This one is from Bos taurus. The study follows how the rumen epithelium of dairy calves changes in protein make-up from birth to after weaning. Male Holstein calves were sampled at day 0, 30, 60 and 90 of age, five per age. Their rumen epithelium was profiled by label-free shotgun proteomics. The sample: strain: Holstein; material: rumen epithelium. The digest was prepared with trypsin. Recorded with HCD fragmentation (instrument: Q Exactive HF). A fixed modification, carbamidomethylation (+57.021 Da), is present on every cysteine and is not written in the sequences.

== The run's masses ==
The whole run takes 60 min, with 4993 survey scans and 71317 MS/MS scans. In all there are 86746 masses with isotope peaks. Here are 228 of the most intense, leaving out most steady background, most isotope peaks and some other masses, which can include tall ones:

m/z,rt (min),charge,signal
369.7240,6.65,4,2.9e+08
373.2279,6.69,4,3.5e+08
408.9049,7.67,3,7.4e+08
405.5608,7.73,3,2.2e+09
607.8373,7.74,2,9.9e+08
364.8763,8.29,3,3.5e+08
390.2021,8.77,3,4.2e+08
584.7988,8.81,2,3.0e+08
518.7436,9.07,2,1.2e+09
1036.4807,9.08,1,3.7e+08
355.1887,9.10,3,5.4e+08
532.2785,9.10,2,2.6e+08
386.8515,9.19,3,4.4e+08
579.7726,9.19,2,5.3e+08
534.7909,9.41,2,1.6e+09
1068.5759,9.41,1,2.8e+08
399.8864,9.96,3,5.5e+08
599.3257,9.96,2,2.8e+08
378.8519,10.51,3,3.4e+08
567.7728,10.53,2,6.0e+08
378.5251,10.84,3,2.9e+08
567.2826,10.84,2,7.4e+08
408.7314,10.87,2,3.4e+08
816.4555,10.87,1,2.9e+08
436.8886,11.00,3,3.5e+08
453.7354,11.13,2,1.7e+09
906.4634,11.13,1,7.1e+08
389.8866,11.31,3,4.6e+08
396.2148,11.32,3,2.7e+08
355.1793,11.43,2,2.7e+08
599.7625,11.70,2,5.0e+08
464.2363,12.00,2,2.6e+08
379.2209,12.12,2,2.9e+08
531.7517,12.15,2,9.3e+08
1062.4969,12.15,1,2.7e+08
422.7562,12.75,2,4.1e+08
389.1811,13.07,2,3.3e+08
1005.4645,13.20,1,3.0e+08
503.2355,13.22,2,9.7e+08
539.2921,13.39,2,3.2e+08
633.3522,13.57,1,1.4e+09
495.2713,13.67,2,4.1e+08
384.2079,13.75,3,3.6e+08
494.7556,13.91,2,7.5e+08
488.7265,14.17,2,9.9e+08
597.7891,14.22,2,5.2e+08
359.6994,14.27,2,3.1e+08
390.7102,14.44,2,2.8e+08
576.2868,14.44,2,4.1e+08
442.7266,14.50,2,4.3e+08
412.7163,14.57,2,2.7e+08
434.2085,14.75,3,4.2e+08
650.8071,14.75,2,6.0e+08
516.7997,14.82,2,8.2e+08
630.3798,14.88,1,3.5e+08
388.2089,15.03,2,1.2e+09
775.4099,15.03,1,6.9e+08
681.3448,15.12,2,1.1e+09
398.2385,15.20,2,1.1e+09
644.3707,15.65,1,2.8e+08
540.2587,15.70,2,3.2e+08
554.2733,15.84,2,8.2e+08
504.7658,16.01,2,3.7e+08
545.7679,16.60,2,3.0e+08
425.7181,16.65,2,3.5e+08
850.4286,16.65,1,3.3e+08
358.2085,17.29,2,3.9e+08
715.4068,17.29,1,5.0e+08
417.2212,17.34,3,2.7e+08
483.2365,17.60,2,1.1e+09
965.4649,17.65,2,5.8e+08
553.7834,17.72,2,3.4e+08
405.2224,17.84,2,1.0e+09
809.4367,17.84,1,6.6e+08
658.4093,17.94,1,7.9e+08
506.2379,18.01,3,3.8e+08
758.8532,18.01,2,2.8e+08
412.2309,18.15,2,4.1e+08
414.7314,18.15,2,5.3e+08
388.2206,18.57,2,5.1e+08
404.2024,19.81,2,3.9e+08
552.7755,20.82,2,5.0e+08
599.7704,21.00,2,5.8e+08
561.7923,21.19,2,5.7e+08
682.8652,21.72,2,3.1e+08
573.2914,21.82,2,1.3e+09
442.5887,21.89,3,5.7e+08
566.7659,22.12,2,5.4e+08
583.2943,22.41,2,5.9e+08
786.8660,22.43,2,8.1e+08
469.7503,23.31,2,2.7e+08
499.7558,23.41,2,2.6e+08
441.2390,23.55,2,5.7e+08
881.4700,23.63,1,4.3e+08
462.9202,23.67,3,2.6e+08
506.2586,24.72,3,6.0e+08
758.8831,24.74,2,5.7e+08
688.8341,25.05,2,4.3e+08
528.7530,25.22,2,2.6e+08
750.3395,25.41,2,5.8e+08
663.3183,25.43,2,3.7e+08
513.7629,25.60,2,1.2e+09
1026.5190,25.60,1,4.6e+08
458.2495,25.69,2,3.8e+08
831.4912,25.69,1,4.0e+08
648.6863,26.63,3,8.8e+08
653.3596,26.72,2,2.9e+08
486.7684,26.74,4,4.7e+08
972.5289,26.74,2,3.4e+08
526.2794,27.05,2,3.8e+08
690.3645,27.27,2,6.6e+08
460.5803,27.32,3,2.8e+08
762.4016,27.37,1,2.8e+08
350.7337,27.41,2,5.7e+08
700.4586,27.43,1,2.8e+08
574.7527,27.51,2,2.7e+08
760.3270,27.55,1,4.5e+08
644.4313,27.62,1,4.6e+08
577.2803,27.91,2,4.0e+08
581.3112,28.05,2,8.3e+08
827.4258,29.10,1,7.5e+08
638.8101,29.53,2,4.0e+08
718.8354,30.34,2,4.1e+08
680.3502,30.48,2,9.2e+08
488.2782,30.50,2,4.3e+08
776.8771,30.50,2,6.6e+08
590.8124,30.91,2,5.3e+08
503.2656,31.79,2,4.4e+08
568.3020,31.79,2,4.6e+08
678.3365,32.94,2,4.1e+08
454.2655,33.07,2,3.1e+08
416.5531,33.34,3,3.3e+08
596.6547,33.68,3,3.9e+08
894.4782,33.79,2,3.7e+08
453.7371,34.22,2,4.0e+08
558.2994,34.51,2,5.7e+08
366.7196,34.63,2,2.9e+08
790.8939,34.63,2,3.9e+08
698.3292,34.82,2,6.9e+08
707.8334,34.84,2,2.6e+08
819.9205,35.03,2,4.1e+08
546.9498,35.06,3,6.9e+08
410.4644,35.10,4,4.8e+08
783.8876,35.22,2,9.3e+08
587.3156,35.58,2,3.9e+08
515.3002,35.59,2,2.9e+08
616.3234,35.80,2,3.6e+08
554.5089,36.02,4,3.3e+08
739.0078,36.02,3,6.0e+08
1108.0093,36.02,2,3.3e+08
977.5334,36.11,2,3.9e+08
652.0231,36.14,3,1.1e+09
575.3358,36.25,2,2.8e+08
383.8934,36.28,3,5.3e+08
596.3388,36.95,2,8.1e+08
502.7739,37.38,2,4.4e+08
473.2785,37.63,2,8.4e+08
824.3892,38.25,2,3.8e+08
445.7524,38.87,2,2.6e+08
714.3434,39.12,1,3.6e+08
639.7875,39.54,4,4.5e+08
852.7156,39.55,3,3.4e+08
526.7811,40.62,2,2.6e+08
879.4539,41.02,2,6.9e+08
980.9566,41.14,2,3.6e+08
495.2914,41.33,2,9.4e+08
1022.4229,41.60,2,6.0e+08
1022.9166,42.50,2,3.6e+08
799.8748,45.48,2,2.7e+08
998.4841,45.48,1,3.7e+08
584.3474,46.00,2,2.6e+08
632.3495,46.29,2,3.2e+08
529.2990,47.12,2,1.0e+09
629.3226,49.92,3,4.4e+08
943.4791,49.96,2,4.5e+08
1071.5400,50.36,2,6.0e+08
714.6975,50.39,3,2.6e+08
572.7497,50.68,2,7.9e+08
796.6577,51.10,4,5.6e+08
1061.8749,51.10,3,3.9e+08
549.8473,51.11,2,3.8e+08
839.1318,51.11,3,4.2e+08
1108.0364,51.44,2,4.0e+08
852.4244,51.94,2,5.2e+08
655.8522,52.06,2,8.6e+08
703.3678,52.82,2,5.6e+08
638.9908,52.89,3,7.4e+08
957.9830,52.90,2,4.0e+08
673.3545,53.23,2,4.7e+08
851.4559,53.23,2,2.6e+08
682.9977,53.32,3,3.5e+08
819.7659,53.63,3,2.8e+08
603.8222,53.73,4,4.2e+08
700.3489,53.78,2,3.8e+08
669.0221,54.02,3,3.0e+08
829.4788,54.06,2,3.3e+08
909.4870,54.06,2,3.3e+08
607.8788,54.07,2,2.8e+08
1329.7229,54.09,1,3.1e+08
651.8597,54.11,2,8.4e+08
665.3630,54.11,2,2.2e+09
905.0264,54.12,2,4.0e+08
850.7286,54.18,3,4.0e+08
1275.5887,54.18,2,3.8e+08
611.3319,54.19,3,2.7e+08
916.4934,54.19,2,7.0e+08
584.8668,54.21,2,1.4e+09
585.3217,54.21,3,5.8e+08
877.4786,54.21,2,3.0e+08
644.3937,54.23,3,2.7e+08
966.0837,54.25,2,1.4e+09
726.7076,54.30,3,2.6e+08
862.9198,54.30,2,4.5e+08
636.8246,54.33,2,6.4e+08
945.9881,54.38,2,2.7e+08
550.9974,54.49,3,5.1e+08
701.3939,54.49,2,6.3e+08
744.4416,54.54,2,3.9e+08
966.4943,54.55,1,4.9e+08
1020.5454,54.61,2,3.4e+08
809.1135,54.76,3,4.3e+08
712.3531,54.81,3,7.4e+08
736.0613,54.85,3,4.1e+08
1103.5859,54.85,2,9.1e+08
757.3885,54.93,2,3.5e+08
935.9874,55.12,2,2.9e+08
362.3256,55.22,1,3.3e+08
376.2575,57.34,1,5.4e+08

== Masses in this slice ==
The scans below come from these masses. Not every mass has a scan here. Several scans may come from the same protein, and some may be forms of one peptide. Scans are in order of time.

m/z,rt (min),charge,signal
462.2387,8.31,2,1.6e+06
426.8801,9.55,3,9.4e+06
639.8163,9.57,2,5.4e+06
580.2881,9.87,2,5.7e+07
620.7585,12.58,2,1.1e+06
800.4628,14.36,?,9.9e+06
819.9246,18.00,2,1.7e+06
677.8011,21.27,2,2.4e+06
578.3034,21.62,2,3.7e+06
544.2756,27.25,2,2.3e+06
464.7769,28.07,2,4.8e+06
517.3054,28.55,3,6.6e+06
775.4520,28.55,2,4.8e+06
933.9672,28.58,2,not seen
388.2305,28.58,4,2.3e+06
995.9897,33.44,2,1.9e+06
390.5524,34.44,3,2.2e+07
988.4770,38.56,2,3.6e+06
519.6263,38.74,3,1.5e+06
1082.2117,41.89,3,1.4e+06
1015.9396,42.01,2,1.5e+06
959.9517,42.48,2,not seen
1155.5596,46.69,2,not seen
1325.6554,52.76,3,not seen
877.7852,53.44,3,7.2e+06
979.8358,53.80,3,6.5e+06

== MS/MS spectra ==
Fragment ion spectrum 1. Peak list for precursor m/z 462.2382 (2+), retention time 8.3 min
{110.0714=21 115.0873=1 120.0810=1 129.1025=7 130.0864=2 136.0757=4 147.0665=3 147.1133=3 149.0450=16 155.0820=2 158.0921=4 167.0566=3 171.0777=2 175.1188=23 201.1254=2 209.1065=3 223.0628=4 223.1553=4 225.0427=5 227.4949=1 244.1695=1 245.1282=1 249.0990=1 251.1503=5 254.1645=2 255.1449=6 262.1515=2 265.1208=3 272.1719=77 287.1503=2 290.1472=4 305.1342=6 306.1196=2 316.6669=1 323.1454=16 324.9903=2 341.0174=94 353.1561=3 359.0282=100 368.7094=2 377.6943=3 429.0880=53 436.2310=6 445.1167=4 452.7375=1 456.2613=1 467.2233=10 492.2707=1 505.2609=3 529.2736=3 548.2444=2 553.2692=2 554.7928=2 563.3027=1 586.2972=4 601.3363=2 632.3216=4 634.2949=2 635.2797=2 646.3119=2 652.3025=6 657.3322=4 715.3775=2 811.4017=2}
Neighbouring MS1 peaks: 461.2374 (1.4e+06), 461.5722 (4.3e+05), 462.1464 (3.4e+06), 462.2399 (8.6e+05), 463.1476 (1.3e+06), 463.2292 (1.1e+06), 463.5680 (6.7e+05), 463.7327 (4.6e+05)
First choice: NAHITDPR, confident
Source protein: NADH dehydrogenase [ubiquinone] 1 alpha subcomplex subunit 6 (NDUFA6, Q02366)
Fragment annotation:
- y(1), 175.12
- y(2), 272.17
- y(5), 601.34
- b(3), 323.15
- b(4), 436.23
- b(6), 652.30
- y(2)-NH3, 255.14
- b(3)-H2O, 305.13
- b(3)-NH3, 306.12
- b(6)-H2O, 634.29
- b(6)-NH3, 635.28
- a(2), 158.09
- int(HITD), 467.22
- immonium H, 110.07

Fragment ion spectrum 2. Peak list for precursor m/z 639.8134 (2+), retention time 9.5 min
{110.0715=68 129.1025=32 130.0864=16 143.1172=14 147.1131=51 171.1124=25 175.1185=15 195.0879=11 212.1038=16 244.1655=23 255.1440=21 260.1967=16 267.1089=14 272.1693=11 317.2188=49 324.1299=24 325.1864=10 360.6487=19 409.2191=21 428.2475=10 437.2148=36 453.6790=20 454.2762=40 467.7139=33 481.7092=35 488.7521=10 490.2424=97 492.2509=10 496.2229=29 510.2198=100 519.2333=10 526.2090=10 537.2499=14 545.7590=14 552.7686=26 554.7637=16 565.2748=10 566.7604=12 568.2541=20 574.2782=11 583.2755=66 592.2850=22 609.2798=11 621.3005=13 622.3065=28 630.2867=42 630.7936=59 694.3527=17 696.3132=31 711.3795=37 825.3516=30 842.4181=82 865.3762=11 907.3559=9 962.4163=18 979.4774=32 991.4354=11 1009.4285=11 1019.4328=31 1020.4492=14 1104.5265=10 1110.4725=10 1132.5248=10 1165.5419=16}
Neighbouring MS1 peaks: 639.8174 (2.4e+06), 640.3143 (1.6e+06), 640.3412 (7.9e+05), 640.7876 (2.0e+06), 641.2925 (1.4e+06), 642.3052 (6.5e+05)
First choice: IGEHMQEHGIK, confident
Source protein: Thioredoxin reductase 1, cytoplasmic (TXNRD1, O62768)
Fragment annotation:
- y(1), 147.11
- y(2), 260.20
- y(3), 317.22
- y(4), 454.28
- y(6), 711.38
- y(7), 842.42
- y(8), 979.48
- y(8)^2+, 490.24
- y(9)^2+, 554.76
- y(10), 1165.54
- y(10)^2+, 583.28
- b(2), 171.11
- b(4), 437.21
- b(5), 568.25
- b(6), 696.31
- b(7), 825.35
- b(8), 962.42
- b(8)^2+, 481.71
- b(9), 1019.43
- b(9)^2+, 510.22
- b(10), 1132.52
- b(10)^2+, 566.76
- y(1)-H2O, 129.10
- y(1)-NH3, 130.09
- y(6)-NH3, 694.35
- y(9)-H2O^2+, 545.76
- a(2), 143.12
- a(4), 409.22
- a(9), 991.44
- a(10), 1104.53
- int(HG), 195.09
- int(EH), 267.11
- int(GEH), 324.13
- int(EHMQ), 526.21
- immonium H, 110.07

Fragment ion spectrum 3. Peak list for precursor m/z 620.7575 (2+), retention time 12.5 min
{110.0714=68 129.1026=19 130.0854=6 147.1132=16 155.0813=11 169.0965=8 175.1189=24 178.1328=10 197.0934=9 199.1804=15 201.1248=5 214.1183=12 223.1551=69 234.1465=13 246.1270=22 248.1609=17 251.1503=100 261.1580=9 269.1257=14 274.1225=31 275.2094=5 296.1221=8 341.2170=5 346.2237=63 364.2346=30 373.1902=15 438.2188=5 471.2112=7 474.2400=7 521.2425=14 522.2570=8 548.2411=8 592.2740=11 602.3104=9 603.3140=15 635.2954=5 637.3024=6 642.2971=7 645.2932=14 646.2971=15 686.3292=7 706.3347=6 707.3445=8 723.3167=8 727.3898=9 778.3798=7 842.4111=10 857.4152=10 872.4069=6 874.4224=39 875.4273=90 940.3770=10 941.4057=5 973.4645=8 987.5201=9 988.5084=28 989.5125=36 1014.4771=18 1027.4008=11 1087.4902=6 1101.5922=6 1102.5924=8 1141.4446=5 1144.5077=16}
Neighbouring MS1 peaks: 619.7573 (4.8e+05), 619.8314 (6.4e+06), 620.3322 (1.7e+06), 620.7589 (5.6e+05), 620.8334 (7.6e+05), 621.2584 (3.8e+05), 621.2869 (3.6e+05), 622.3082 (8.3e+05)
First choice: VNSGCMAMENK, probable
Source protein: Microtubule actin crosslinking factor 1 (MACF1, A0AAA9S484)
Fragment annotation:
- y(1), 147.11
- y(2), 261.16
- y(4), 521.24
- y(5), 592.27
- y(6), 723.32
- y(8), 940.38
- y(9), 1027.40
- y(10), 1141.44
- b(2), 214.12
- y(1)-H2O, 129.10
- y(1)-NH3, 130.09
- b(2)-NH3, 197.09
Probable second peptide in the scan: HLIPAANTGESK, 2+, precursor 619.33. Ions: y(2) 234.15, b(2) 251.15, b(3) 364.23, y(6) 635.30, y(7) 706.33, y(9) 874.42

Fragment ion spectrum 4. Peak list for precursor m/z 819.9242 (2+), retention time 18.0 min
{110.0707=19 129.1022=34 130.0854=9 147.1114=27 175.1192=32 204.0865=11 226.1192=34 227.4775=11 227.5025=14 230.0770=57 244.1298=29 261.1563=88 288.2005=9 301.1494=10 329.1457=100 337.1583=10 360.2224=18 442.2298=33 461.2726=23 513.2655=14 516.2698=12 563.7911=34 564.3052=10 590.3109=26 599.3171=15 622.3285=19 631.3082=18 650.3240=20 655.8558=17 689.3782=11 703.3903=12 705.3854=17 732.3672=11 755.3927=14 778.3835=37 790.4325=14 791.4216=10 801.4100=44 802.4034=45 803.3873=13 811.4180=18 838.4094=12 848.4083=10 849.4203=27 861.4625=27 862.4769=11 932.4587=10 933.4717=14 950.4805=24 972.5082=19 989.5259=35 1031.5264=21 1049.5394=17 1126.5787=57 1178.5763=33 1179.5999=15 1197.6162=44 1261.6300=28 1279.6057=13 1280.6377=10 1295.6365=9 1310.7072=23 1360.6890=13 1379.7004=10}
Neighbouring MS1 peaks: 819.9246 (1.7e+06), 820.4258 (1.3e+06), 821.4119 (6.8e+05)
First choice: NDVLAHQATVETVNK, confident
Source protein: Microtubule actin crosslinking factor 1 (MACF1, A0AAA9S484)
Fragment annotation:
- y(1), 147.11
- y(2), 261.16
- y(3), 360.22
- y(4), 461.27
- y(5), 590.31
- y(6), 689.38
- y(7), 790.43
- y(8), 861.46
- y(9), 989.53
- y(10), 1126.58
- y(10)^2+, 563.79
- y(11), 1197.62
- y(11)^2+, 599.32
- y(12), 1310.71
- y(12)^2+, 655.86
- y(13)^2+, 705.39
- b(2), 230.08
- b(3), 329.15
- b(4), 442.23
- b(5), 513.27
- b(6), 650.32
- b(7), 778.38
- b(8), 849.42
- b(9), 950.48
- b(10), 1049.54
- b(11), 1178.58
- b(12), 1279.61
- y(1)-H2O, 129.10
- y(1)-NH3, 130.09
- y(2)-NH3, 244.13
- y(9)-NH3, 972.51
- y(11)-H2O, 1179.60
- b(9)-H2O, 932.46
- b(10)-H2O, 1031.53
- b(10)-H2O^2+, 516.27
- b(12)-H2O, 1261.63
- b(12)-H2O^2+, 631.31
- b(13)-H2O, 1360.69
- a(3), 301.15
- a(6), 622.33
- parent-NH3^2+, 811.42
- immonium H, 110.07

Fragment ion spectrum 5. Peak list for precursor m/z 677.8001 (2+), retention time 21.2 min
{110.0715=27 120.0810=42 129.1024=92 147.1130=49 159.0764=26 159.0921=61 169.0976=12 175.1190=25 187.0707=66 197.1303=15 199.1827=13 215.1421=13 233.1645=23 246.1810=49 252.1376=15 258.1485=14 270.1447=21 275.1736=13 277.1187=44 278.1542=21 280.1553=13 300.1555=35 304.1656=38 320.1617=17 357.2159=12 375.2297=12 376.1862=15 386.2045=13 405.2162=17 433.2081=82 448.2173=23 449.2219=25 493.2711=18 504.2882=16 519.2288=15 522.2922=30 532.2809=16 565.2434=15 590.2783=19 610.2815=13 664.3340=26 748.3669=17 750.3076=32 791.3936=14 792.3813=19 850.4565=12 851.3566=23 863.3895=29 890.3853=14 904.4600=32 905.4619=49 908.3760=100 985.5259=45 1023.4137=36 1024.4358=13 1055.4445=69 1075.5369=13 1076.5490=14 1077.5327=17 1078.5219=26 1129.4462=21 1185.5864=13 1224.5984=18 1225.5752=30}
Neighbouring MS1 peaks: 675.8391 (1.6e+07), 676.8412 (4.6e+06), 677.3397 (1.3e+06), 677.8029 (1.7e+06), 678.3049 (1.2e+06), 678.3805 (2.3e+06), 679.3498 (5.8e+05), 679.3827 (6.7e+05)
First choice: GEIFGTCGEEQK, confident
Source protein: Microtubule actin crosslinking factor 1 (MACF1, A0AAA9S484)
Fragment annotation:
- y(1), 147.11
- y(2), 275.17
- y(5), 590.28
- y(6), 750.31
- y(7), 851.36
- y(8), 908.38
- y(9), 1055.44
- b(2), 187.07
- b(3), 300.16
- y(1)-H2O, 129.10
- y(2)-NH3, 258.15
- y(3)-H2O, 386.20
- a(2), 159.08
- immonium F, 120.08

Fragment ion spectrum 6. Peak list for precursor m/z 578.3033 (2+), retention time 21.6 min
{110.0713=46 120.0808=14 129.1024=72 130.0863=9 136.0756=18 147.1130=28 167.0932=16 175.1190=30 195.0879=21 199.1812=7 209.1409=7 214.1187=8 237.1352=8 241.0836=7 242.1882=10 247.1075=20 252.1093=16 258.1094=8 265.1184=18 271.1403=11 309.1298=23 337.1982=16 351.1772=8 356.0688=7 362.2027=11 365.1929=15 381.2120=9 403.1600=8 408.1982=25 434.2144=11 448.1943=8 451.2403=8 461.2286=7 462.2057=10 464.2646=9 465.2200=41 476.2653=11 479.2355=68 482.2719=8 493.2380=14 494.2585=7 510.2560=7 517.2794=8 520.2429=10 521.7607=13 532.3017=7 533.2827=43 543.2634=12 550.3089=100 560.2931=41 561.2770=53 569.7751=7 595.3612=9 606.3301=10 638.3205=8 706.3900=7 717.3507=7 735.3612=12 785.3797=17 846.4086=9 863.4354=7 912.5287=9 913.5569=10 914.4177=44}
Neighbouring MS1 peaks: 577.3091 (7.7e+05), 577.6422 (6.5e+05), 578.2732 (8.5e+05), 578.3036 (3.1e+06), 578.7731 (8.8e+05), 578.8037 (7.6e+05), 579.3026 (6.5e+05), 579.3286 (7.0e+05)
First choice: LKEFQESFK, probable
Source protein: Microtubule actin crosslinking factor 1 (MACF1, A0AAA9S484)
Fragment annotation:
- y(1), 147.11
- y(3), 381.21
- y(4), 510.26
- y(5), 638.32
- y(6), 785.38
- y(7), 914.42
- y(8)^2+, 521.76
- b(2), 242.19
- y(1)-H2O, 129.10
- y(1)-NH3, 130.09
- y(4)-NH3, 493.24
- immonium F, 120.08

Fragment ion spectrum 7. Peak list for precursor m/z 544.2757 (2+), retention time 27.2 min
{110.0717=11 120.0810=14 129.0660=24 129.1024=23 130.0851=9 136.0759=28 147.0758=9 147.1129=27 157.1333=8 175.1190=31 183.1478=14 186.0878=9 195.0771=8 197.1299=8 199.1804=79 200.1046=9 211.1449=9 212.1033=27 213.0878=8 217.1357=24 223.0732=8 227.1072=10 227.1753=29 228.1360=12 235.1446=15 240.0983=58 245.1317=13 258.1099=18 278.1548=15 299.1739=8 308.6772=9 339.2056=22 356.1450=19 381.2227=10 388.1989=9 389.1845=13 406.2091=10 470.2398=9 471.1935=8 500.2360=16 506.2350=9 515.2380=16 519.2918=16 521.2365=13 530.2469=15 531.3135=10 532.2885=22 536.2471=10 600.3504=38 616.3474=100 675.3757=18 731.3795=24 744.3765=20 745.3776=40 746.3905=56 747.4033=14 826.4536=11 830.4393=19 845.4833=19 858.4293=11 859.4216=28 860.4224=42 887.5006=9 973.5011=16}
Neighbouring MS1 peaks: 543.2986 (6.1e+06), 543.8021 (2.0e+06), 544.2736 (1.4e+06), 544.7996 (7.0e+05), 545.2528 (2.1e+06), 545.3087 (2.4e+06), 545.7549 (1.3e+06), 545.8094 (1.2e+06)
First choice: EQVDPLQMK, confident
Source protein: Microtubule actin crosslinking factor 1 (MACF1, A0AAA9S484)
Fragment annotation:
- y(1), 147.11
- y(2), 278.15
- y(3), 406.21
- y(4), 519.29
- y(5), 616.35
- y(5)^2+, 308.68
- y(6), 731.38
- y(7), 830.44
- b(2), 258.11
- y(1)-H2O, 129.10
- y(1)-NH3, 130.09
- y(3)-H2O, 388.20
- y(3)-NH3, 389.18
- b(2)-H2O, 240.10
- int(PLQM), 470.24

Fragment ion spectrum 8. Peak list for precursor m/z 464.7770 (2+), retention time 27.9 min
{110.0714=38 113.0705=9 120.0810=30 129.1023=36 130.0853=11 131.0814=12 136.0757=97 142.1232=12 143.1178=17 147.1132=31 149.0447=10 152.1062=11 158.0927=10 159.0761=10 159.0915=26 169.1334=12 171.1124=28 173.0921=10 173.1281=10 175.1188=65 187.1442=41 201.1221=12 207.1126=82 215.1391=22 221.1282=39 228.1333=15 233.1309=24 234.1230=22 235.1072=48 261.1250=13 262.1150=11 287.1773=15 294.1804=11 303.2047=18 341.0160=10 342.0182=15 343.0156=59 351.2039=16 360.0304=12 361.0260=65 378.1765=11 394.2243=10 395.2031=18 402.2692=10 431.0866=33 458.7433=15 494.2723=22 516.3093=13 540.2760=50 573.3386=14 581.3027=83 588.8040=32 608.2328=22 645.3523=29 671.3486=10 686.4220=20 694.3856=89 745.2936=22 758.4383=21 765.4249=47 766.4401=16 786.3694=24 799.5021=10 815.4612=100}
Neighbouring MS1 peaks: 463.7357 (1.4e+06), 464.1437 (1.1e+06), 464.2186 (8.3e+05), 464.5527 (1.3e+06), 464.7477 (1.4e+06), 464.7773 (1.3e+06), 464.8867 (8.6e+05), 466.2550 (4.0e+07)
First choice: IGLENVGVK, confident
Source protein: Thioredoxin reductase 1, cytoplasmic (TXNRD1, O62768)
Fragment annotation:
- y(1), 147.11
- y(3), 303.20
- y(4), 402.27
- y(5), 516.31
- y(6), 645.35
- y(7), 758.44
- y(8), 815.46
- b(2), 171.11
- y(1)-H2O, 129.10
- y(1)-NH3, 130.09
- b(8)-NH3, 765.42
- a(2), 143.12
Probable second peptide in the scan: YALSVGYR, 2+, precursor 464.75. Ions: y(1) 175.12, b(2) 235.11, y(3) 395.20, y(4) 494.27, y(5) 581.30, y(6) 694.39

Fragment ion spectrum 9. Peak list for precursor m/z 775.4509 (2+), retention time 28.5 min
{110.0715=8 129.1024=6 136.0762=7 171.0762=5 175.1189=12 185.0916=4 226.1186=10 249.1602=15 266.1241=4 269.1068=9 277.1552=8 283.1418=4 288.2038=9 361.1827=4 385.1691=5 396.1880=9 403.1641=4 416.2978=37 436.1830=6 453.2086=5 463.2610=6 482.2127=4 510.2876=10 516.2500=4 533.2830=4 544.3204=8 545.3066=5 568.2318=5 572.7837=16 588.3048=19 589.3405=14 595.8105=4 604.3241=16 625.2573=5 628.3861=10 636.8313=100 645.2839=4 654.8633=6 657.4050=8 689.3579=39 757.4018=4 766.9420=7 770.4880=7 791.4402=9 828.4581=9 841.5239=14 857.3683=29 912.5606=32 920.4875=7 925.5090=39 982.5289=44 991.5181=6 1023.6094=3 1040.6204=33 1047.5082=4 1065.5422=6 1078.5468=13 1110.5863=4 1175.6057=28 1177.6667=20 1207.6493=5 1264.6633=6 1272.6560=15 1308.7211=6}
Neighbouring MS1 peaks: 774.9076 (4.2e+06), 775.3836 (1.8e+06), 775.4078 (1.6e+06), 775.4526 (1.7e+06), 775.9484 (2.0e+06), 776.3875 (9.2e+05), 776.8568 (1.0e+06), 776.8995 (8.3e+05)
First choice: KLMHQAALLGQALR, confident
Source protein: Thioredoxin reductase 1, cytoplasmic (TXNRD1, O62768)
Fragment annotation:
- y(1), 175.12
- y(2), 288.20
- y(5), 544.32
- y(6), 657.41
- y(7), 770.49
- y(8), 841.52
- y(9), 912.56
- y(10), 1040.62
- y(11)^2+, 589.34
- y(12), 1308.72
- y(12)^2+, 654.86
- b(4), 510.29
- parent-NH3^2+, 766.94
- immonium H, 110.07

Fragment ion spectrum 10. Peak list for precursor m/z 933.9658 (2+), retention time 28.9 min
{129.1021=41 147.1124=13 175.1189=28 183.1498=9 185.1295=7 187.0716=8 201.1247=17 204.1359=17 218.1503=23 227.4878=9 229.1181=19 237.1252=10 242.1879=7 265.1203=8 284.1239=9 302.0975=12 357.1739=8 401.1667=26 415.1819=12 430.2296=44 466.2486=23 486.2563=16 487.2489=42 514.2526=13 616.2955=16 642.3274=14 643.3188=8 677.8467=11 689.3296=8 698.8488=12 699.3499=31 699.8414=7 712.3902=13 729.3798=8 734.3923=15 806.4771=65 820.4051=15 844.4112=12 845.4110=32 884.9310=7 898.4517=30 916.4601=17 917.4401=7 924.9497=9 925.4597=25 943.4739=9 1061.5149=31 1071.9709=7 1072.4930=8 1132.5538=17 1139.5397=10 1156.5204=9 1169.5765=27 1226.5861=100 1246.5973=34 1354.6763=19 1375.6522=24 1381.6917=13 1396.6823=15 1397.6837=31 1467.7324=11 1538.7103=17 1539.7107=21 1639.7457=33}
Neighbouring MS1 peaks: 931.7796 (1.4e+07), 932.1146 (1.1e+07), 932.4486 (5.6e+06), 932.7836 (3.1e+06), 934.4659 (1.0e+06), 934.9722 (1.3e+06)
First choice: KVTYENAYGEFVGPHR, confident
Source protein: Thioredoxin reductase 1, cytoplasmic (TXNRD1, O62768)
Fragment annotation:
- y(1), 175.12
- y(4), 466.25
- y(6), 712.39
- y(8), 898.45
- y(9), 1061.51
- y(10), 1132.55
- y(11), 1246.60
- y(12), 1375.65
- y(13), 1538.71
- y(14), 1639.75
- parent-H2O^2+, 924.95
- y(13) isotope, 1539.71

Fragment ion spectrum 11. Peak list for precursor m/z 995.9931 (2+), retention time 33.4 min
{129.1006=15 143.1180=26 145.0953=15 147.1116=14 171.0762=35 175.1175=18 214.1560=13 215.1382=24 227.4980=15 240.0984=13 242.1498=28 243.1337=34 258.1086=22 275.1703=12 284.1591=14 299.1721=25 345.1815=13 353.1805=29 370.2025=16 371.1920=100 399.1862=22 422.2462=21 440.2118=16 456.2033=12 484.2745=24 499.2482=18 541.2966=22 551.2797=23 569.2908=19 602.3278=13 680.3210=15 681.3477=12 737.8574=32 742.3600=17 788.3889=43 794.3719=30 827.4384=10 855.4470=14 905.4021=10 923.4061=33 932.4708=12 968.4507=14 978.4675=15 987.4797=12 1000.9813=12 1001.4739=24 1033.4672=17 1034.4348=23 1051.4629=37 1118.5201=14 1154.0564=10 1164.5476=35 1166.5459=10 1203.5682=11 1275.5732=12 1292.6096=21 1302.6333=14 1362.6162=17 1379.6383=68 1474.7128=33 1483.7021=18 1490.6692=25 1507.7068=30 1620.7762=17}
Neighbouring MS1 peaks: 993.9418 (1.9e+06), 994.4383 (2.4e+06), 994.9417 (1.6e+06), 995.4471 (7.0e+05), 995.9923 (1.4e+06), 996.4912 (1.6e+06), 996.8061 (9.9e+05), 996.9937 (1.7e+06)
First choice: LEQLQSQLQENEEFQK, confident
Source protein: Microtubule actin crosslinking factor 1 (MACF1, A0AAA9S484)
Fragment annotation:
- y(1), 147.11
- y(2), 275.17
- y(4), 551.28
- y(5), 680.32
- y(6), 794.37
- y(7), 923.41
- y(8), 1051.46
- y(9), 1164.55
- y(10), 1292.61
- y(11), 1379.64
- y(12), 1507.71
- y(13), 1620.78
- b(2), 243.13
- b(3), 371.19
- b(4), 484.27
- y(1)-H2O, 129.10
- y(7)-H2O, 905.40
- y(8)-H2O, 1033.47
- y(8)-NH3, 1034.43
- y(10)-NH3, 1275.57
- y(11)-NH3, 1362.62
- y(12)-NH3, 1490.67
- b(3)-H2O, 353.18
- b(6)-H2O, 681.35
- a(2), 215.14
- parent-NH3^2+, 987.48
- int(QL-CO), 214.16
- int(EQ-H2O), 240.10
- int(QL), 242.15
- int(EQ), 258.11
- int(EQLQ), 499.25

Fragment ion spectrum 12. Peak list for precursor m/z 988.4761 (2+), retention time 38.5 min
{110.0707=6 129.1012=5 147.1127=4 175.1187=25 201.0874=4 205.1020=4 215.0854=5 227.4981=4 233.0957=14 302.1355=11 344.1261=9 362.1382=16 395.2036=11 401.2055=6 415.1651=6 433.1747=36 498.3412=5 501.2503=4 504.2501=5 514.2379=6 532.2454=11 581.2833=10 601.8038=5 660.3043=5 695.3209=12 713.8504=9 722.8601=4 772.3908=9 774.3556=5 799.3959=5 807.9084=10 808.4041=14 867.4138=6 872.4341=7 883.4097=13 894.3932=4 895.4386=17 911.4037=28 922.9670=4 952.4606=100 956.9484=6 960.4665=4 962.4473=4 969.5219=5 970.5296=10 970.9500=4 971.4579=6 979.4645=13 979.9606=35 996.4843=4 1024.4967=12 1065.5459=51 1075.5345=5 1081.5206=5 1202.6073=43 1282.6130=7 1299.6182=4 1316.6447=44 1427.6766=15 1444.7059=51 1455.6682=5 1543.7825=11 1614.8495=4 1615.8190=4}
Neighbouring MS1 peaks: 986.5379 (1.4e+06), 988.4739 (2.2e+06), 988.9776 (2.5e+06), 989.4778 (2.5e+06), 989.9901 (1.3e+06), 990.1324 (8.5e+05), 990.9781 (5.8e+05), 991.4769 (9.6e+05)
First choice: MTEAVQNHIGSLNWGYR, confident
Source protein: Thioredoxin reductase 1, cytoplasmic (TXNRD1, O62768)
Fragment annotation:
- y(1), 175.12
- y(3), 395.20
- y(4), 581.28
- y(5), 695.32
- y(6), 808.40
- y(7), 895.44
- y(8), 952.46
- y(9), 1065.55
- y(10), 1202.61
- y(10)^2+, 601.80
- y(11), 1316.64
- y(12), 1444.71
- y(12)^2+, 722.86
- y(13), 1543.78
- y(13)^2+, 772.39
- y(14)^2+, 807.91
- y(15)^2+, 872.43
- y(16)^2+, 922.97
- b(2), 233.10
- b(3), 362.14
- b(4), 433.17
- b(5), 532.25
- b(6), 660.30
- b(7), 774.36
- b(8), 911.40
- b(9), 1024.50
- b(10), 1081.52
- y(11)-NH3, 1299.62
- y(12)-NH3, 1427.68
- y(12)-H2O^2+, 713.85
- y(14)-NH3^2+, 799.40
- b(2)-H2O, 215.09
- b(3)-H2O, 344.13
- b(4)-H2O, 415.17
- b(5)-H2O, 514.24
- b(8)-NH3, 894.39
- a(2), 205.10
- a(5), 504.25
- a(8), 883.41
- parent-H2O^2+, 979.46
- parent-NH3^2+, 979.96
- int(EA), 201.09
- int(TEA), 302.14
- int(TEAV), 401.21
- immonium H, 110.07

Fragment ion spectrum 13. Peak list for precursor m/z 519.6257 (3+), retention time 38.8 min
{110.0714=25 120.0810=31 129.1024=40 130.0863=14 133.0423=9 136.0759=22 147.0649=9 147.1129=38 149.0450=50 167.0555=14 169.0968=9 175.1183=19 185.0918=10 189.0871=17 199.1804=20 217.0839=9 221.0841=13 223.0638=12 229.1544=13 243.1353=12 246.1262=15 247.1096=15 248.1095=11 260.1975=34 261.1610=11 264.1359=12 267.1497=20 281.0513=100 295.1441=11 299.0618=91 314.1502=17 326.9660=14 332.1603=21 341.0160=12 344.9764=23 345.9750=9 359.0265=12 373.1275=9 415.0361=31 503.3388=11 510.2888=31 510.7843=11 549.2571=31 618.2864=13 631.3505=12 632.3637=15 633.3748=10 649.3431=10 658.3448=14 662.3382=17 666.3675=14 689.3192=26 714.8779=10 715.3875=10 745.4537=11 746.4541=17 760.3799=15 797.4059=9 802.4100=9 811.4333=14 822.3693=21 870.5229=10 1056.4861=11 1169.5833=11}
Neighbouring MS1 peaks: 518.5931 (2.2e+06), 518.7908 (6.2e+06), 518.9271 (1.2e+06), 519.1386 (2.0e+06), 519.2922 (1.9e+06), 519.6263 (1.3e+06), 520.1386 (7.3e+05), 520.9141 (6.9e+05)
First choice: KLNDALDRLEELK, probable
Source protein: Microtubule actin crosslinking factor 1 (MACF1, A0AAA9S484)
Fragment annotation:
- y(1), 147.11
- y(2), 260.20
- y(11)^2+, 658.34
- y(12)^2+, 714.88
- b(11)^2+, 649.34
- y(1)-H2O, 129.10
- y(1)-NH3, 130.09

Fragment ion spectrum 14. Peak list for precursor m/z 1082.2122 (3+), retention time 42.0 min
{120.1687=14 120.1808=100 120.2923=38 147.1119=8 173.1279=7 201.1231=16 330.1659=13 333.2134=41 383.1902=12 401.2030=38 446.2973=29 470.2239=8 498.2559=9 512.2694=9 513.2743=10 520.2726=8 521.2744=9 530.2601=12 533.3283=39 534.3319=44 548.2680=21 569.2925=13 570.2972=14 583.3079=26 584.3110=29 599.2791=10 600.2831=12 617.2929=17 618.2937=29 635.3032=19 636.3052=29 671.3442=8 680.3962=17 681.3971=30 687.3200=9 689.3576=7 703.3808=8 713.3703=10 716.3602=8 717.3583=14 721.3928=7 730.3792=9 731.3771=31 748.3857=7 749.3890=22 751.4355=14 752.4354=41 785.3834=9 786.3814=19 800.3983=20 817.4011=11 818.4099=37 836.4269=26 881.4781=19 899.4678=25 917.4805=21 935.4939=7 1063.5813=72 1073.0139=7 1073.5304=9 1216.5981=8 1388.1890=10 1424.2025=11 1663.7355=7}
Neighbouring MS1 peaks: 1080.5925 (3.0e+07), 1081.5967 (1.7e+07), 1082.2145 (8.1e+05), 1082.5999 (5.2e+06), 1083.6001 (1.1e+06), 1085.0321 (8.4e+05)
First choice: GLVQAGTGQGSLSQAGSSPTQDRDTDVLSAALR isolated at M+1, possible
Source protein: Mitochondrial potassium channel (CCDC51, Q5E9Q3), if the peptide is right
Fragment annotation:
- y(13)^2+, 730.38
- y(24)^2+, 1216.60
- y(28)^2+, 1388.19

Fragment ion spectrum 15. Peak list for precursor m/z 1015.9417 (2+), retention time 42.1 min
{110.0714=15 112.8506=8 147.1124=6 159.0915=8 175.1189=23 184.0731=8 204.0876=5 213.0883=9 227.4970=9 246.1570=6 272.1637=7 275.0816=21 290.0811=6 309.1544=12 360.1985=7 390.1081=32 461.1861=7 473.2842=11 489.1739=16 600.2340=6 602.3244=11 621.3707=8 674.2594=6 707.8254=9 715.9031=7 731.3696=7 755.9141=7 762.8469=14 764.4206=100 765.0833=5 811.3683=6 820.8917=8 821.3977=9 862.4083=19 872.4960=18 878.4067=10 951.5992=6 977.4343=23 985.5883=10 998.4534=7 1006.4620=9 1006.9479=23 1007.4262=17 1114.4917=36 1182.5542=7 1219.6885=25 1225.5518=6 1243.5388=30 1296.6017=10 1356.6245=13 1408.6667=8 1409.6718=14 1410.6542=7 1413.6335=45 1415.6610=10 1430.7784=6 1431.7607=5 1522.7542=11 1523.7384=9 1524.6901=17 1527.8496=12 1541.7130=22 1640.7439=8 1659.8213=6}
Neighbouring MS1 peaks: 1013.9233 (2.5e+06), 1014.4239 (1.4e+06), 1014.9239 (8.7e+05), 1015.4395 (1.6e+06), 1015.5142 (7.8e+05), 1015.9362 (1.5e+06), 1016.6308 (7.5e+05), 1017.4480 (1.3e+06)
First choice: NCDVQGLEHDMEEINAR isolated at M+1, confident
Source protein: Microtubule actin crosslinking factor 1 (MACF1, A0AAA9S484)
Fragment annotation:
- y(1), 175.12
- y(2), 246.16
- y(3), 360.20
- y(4), 473.28
- y(5), 602.32
- y(6), 731.37
- y(7), 862.41
- y(8), 977.43
- y(9), 1114.49
- y(10), 1243.54
- y(11), 1356.62
- y(12), 1413.63
- y(13), 1541.71
- y(14)^2+, 820.89
- y(15)^2+, 878.41
- b(2), 275.08
- b(3), 390.11
- b(4), 489.17
- b(6), 674.26
- y(13)-NH3, 1524.69
- y(13)-NH3^2+, 762.85
- immonium H, 110.07
- y(14)^2+ isotope, 821.40

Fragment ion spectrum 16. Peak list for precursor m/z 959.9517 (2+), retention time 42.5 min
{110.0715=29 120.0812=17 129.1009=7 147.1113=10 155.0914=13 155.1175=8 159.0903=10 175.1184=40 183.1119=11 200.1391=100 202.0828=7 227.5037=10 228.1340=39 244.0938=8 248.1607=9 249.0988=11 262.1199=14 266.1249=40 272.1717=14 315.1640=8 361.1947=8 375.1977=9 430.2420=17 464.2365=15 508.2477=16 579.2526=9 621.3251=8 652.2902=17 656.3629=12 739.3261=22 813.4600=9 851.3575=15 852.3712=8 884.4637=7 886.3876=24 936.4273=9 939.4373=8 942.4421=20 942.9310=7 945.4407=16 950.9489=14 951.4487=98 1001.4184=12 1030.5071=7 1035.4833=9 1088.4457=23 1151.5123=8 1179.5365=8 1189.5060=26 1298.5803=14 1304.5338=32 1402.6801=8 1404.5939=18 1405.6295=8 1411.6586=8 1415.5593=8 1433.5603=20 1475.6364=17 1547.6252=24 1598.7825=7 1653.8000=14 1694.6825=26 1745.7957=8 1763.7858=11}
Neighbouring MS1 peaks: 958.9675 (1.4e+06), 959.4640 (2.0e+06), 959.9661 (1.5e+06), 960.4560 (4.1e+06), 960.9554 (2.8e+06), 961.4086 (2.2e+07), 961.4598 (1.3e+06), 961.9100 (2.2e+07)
First choice: no reliable match

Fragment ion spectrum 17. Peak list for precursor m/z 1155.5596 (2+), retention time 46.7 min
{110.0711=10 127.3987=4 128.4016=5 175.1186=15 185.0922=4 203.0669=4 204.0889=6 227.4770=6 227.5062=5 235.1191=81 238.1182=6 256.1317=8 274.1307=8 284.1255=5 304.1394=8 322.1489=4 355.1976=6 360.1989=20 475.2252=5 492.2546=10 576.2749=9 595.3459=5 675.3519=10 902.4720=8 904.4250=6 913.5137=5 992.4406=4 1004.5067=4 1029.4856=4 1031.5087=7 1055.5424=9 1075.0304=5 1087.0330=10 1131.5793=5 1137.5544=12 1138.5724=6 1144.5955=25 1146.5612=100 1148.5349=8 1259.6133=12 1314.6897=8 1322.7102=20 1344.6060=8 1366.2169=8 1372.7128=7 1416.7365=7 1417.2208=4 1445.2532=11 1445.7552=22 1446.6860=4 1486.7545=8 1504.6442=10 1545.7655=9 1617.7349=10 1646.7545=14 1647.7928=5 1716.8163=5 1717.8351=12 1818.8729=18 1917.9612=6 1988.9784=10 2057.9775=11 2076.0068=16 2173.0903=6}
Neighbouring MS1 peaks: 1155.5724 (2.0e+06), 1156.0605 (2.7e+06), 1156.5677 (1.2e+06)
First choice: HPSAVTACNLDLENLVTDANR, confident
Source protein: Coatomer subunit gamma-1 (COPG1, P53620)
Fragment annotation:
- y(1), 175.12
- y(3), 360.20
- y(4), 475.23
- y(5), 576.27
- y(6), 675.35
- y(8), 902.47
- y(9), 1031.51
- y(10), 1144.60
- y(11), 1259.61
- y(12), 1372.71
- y(13), 1486.75
- y(14), 1646.75
- y(15), 1717.84
- y(16), 1818.87
- y(17), 1917.96
- y(18), 1988.98
- y(19), 2076.01
- y(20), 2173.09
- y(20)^2+, 1087.03
- b(2), 235.12
- b(3), 322.15
- b(5), 492.25
- y(19)-H2O, 2057.98
- y(19)-H2O^2+, 1029.49
- b(3)-H2O, 304.14
- b(11)-H2O, 1148.53
- b(16)-H2O, 1716.82
- parent-H2O^2+, 1146.56
- int(PS), 185.09
- int(PSA-H2O), 238.12
- int(PSA), 256.13
- int(PSAV), 355.20
- immonium H, 110.07

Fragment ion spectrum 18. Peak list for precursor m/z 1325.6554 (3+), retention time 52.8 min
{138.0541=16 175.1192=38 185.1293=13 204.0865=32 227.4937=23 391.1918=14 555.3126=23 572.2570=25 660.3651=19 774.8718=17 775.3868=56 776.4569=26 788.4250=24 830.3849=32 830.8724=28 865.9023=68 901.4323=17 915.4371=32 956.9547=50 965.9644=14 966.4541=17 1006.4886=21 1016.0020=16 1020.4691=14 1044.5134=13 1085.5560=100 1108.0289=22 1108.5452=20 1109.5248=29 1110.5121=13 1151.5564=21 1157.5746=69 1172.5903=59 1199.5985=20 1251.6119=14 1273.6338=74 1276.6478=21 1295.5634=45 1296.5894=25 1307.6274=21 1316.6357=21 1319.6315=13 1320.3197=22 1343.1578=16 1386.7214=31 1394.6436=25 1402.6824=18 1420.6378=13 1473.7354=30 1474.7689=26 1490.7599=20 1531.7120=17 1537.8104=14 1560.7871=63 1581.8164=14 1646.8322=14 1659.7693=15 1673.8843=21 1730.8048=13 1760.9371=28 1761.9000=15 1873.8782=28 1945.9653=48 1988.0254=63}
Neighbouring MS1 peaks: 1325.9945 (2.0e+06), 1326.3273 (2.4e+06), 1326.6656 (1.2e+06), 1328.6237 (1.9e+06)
First choice: ALEEEIESHAADVHQAVTVGQSLSSLTSPAEQGVLSER, confident
Source protein: Microtubule actin crosslinking factor 1 (MACF1, A0AAA9S484)
Fragment annotation:
- y(1), 175.12
- y(3), 391.19
- y(6), 660.37
- y(7), 788.43
- y(10), 1085.56
- y(11), 1172.59
- y(12), 1273.63
- y(13), 1386.72
- y(14), 1473.74
- y(15), 1560.79
- y(16), 1673.88
- y(17), 1760.94
- y(19), 1945.97
- b(2), 185.13
- b(5), 572.26
- b(8), 901.43
- b(10), 1109.52
- b(12), 1295.56
- b(13), 1394.64
- b(14), 1531.71
- b(15), 1659.77
- b(15)^2+, 830.38
- b(16), 1730.80
- b(16)^2+, 865.90
- b(17)^2+, 915.44
- b(18)^2+, 965.96
- b(21)^2+, 1108.03
- b(22)^2+, 1151.56
- b(24)^2+, 1251.61
- b(9)-H2O, 1020.47
- b(18)-H2O^2+, 956.95
- b(19)-H2O^2+, 1006.49
- b(23)-NH3^2+, 1199.60
- b(26)-NH3^2+, 1343.16
- parent-H2O^3+, 1319.63

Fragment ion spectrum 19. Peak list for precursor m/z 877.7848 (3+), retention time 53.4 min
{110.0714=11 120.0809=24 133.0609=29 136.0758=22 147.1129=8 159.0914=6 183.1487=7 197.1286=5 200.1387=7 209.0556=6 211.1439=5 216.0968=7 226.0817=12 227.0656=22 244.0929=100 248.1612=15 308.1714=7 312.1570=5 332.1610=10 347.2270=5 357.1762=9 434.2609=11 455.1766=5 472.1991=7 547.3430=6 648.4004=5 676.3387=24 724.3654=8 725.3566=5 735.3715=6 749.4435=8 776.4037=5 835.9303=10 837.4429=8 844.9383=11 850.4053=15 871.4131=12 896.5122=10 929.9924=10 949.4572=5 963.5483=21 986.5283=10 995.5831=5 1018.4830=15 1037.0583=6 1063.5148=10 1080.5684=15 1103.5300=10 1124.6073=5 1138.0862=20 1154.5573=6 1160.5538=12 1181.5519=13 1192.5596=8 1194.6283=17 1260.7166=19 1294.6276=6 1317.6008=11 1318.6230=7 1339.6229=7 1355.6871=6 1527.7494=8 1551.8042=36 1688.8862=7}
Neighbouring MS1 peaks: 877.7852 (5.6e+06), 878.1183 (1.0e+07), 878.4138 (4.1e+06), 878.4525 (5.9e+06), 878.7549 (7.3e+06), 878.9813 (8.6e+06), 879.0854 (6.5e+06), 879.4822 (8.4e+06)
First choice: DQLDSTIGIHPVCAEVFTTLSVTK, confident
Source protein: Thioredoxin reductase 1, cytoplasmic (TXNRD1, O62768)
Fragment annotation:
- y(1), 147.11
- y(2), 248.16
- y(3), 347.23
- y(4), 434.26
- y(5), 547.34
- y(6), 648.40
- y(7), 749.44
- y(8), 896.51
- y(9), 995.58
- y(10), 1124.61
- y(12), 1355.69
- y(14), 1551.80
- y(14)^2+, 776.40
- y(15), 1688.89
- y(15)^2+, 844.94
- y(17)^2+, 929.99
- y(18)^2+, 986.53
- y(19)^2+, 1037.06
- y(20)^2+, 1080.57
- y(21)^2+, 1138.09
- y(22)^2+, 1194.63
- b(2), 244.09
- b(3), 357.18
- b(4), 472.20
- y(15)-H2O^2+, 835.93
- b(2)-H2O, 226.08
- b(2)-NH3, 227.07
- b(4)-NH3, 455.18
- b(10)-NH3, 1063.51
- b(11)-NH3, 1160.55
- a(2), 216.10
- int(PV), 197.13
- int(GIH), 308.17
- immonium H, 110.07
- immonium F, 120.08

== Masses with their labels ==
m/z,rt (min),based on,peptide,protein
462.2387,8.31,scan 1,NAHITDPR,NDUFA6
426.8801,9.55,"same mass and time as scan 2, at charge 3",IGEHMQEHGIK,TXNRD1
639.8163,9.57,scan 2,IGEHMQEHGIK,TXNRD1
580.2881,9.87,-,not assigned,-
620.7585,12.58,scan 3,VNSGCMAMENK,MACF1
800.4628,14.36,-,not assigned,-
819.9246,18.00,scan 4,NDVLAHQATVETVNK,MACF1
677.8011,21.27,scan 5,GEIFGTCGEEQK,MACF1
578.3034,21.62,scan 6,LKEFQESFK,MACF1
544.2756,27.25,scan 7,EQVDPLQMK,MACF1
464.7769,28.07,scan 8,IGLENVGVK,TXNRD1
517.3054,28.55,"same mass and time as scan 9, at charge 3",KLMHQAALLGQALR,TXNRD1
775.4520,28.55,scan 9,KLMHQAALLGQALR,TXNRD1
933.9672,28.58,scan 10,KVTYENAYGEFVGPHR,TXNRD1
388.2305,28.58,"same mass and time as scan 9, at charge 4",KLMHQAALLGQALR,TXNRD1
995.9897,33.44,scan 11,LEQLQSQLQENEEFQK,MACF1
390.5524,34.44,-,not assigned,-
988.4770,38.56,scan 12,MTEAVQNHIGSLNWGYR,TXNRD1
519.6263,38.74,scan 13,KLNDALDRLEELK,MACF1
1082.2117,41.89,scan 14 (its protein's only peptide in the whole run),GLVQAGTGQGSLSQAGSSPTQDRDTDVLSAALR isolated at M+1 (uncertain),"CCDC51, if the peptide is right (rests on one peptide)"
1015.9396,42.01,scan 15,NCDVQGLEHDMEEINAR isolated at M+1,MACF1
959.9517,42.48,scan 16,not assigned,-
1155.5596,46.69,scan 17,HPSAVTACNLDLENLVTDANR,COPG1
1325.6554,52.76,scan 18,ALEEEIESHAADVHQAVTVGQSLSSLTSPAEQGVLSER,MACF1
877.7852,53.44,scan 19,DQLDSTIGIHPVCAEVFTTLSVTK,TXNRD1
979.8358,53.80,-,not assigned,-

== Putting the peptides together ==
- Scans 2, 8, 9, 10, 12 and 19: 6 peptides of Thioredoxin reductase 1, cytoplasmic (TXNRD1, O62768). These scans cover residues 68-81, 101-117, 124-139, 236-246, 300-308 and 463-486 of its 499 residues.
- Scans 3, 4, 5, 6, 7, 11, 13, 15 and 18: 9 peptides of Microtubule actin crosslinking factor 1 (MACF1, A0AAA9S484). These scans cover residues 4754-4769, 4940-4948, 5035-5045, 5205-5213, 5231-5247, 5421-5458, 5768-5779, 6303-6317 and 7041-7053 of its 7426 residues.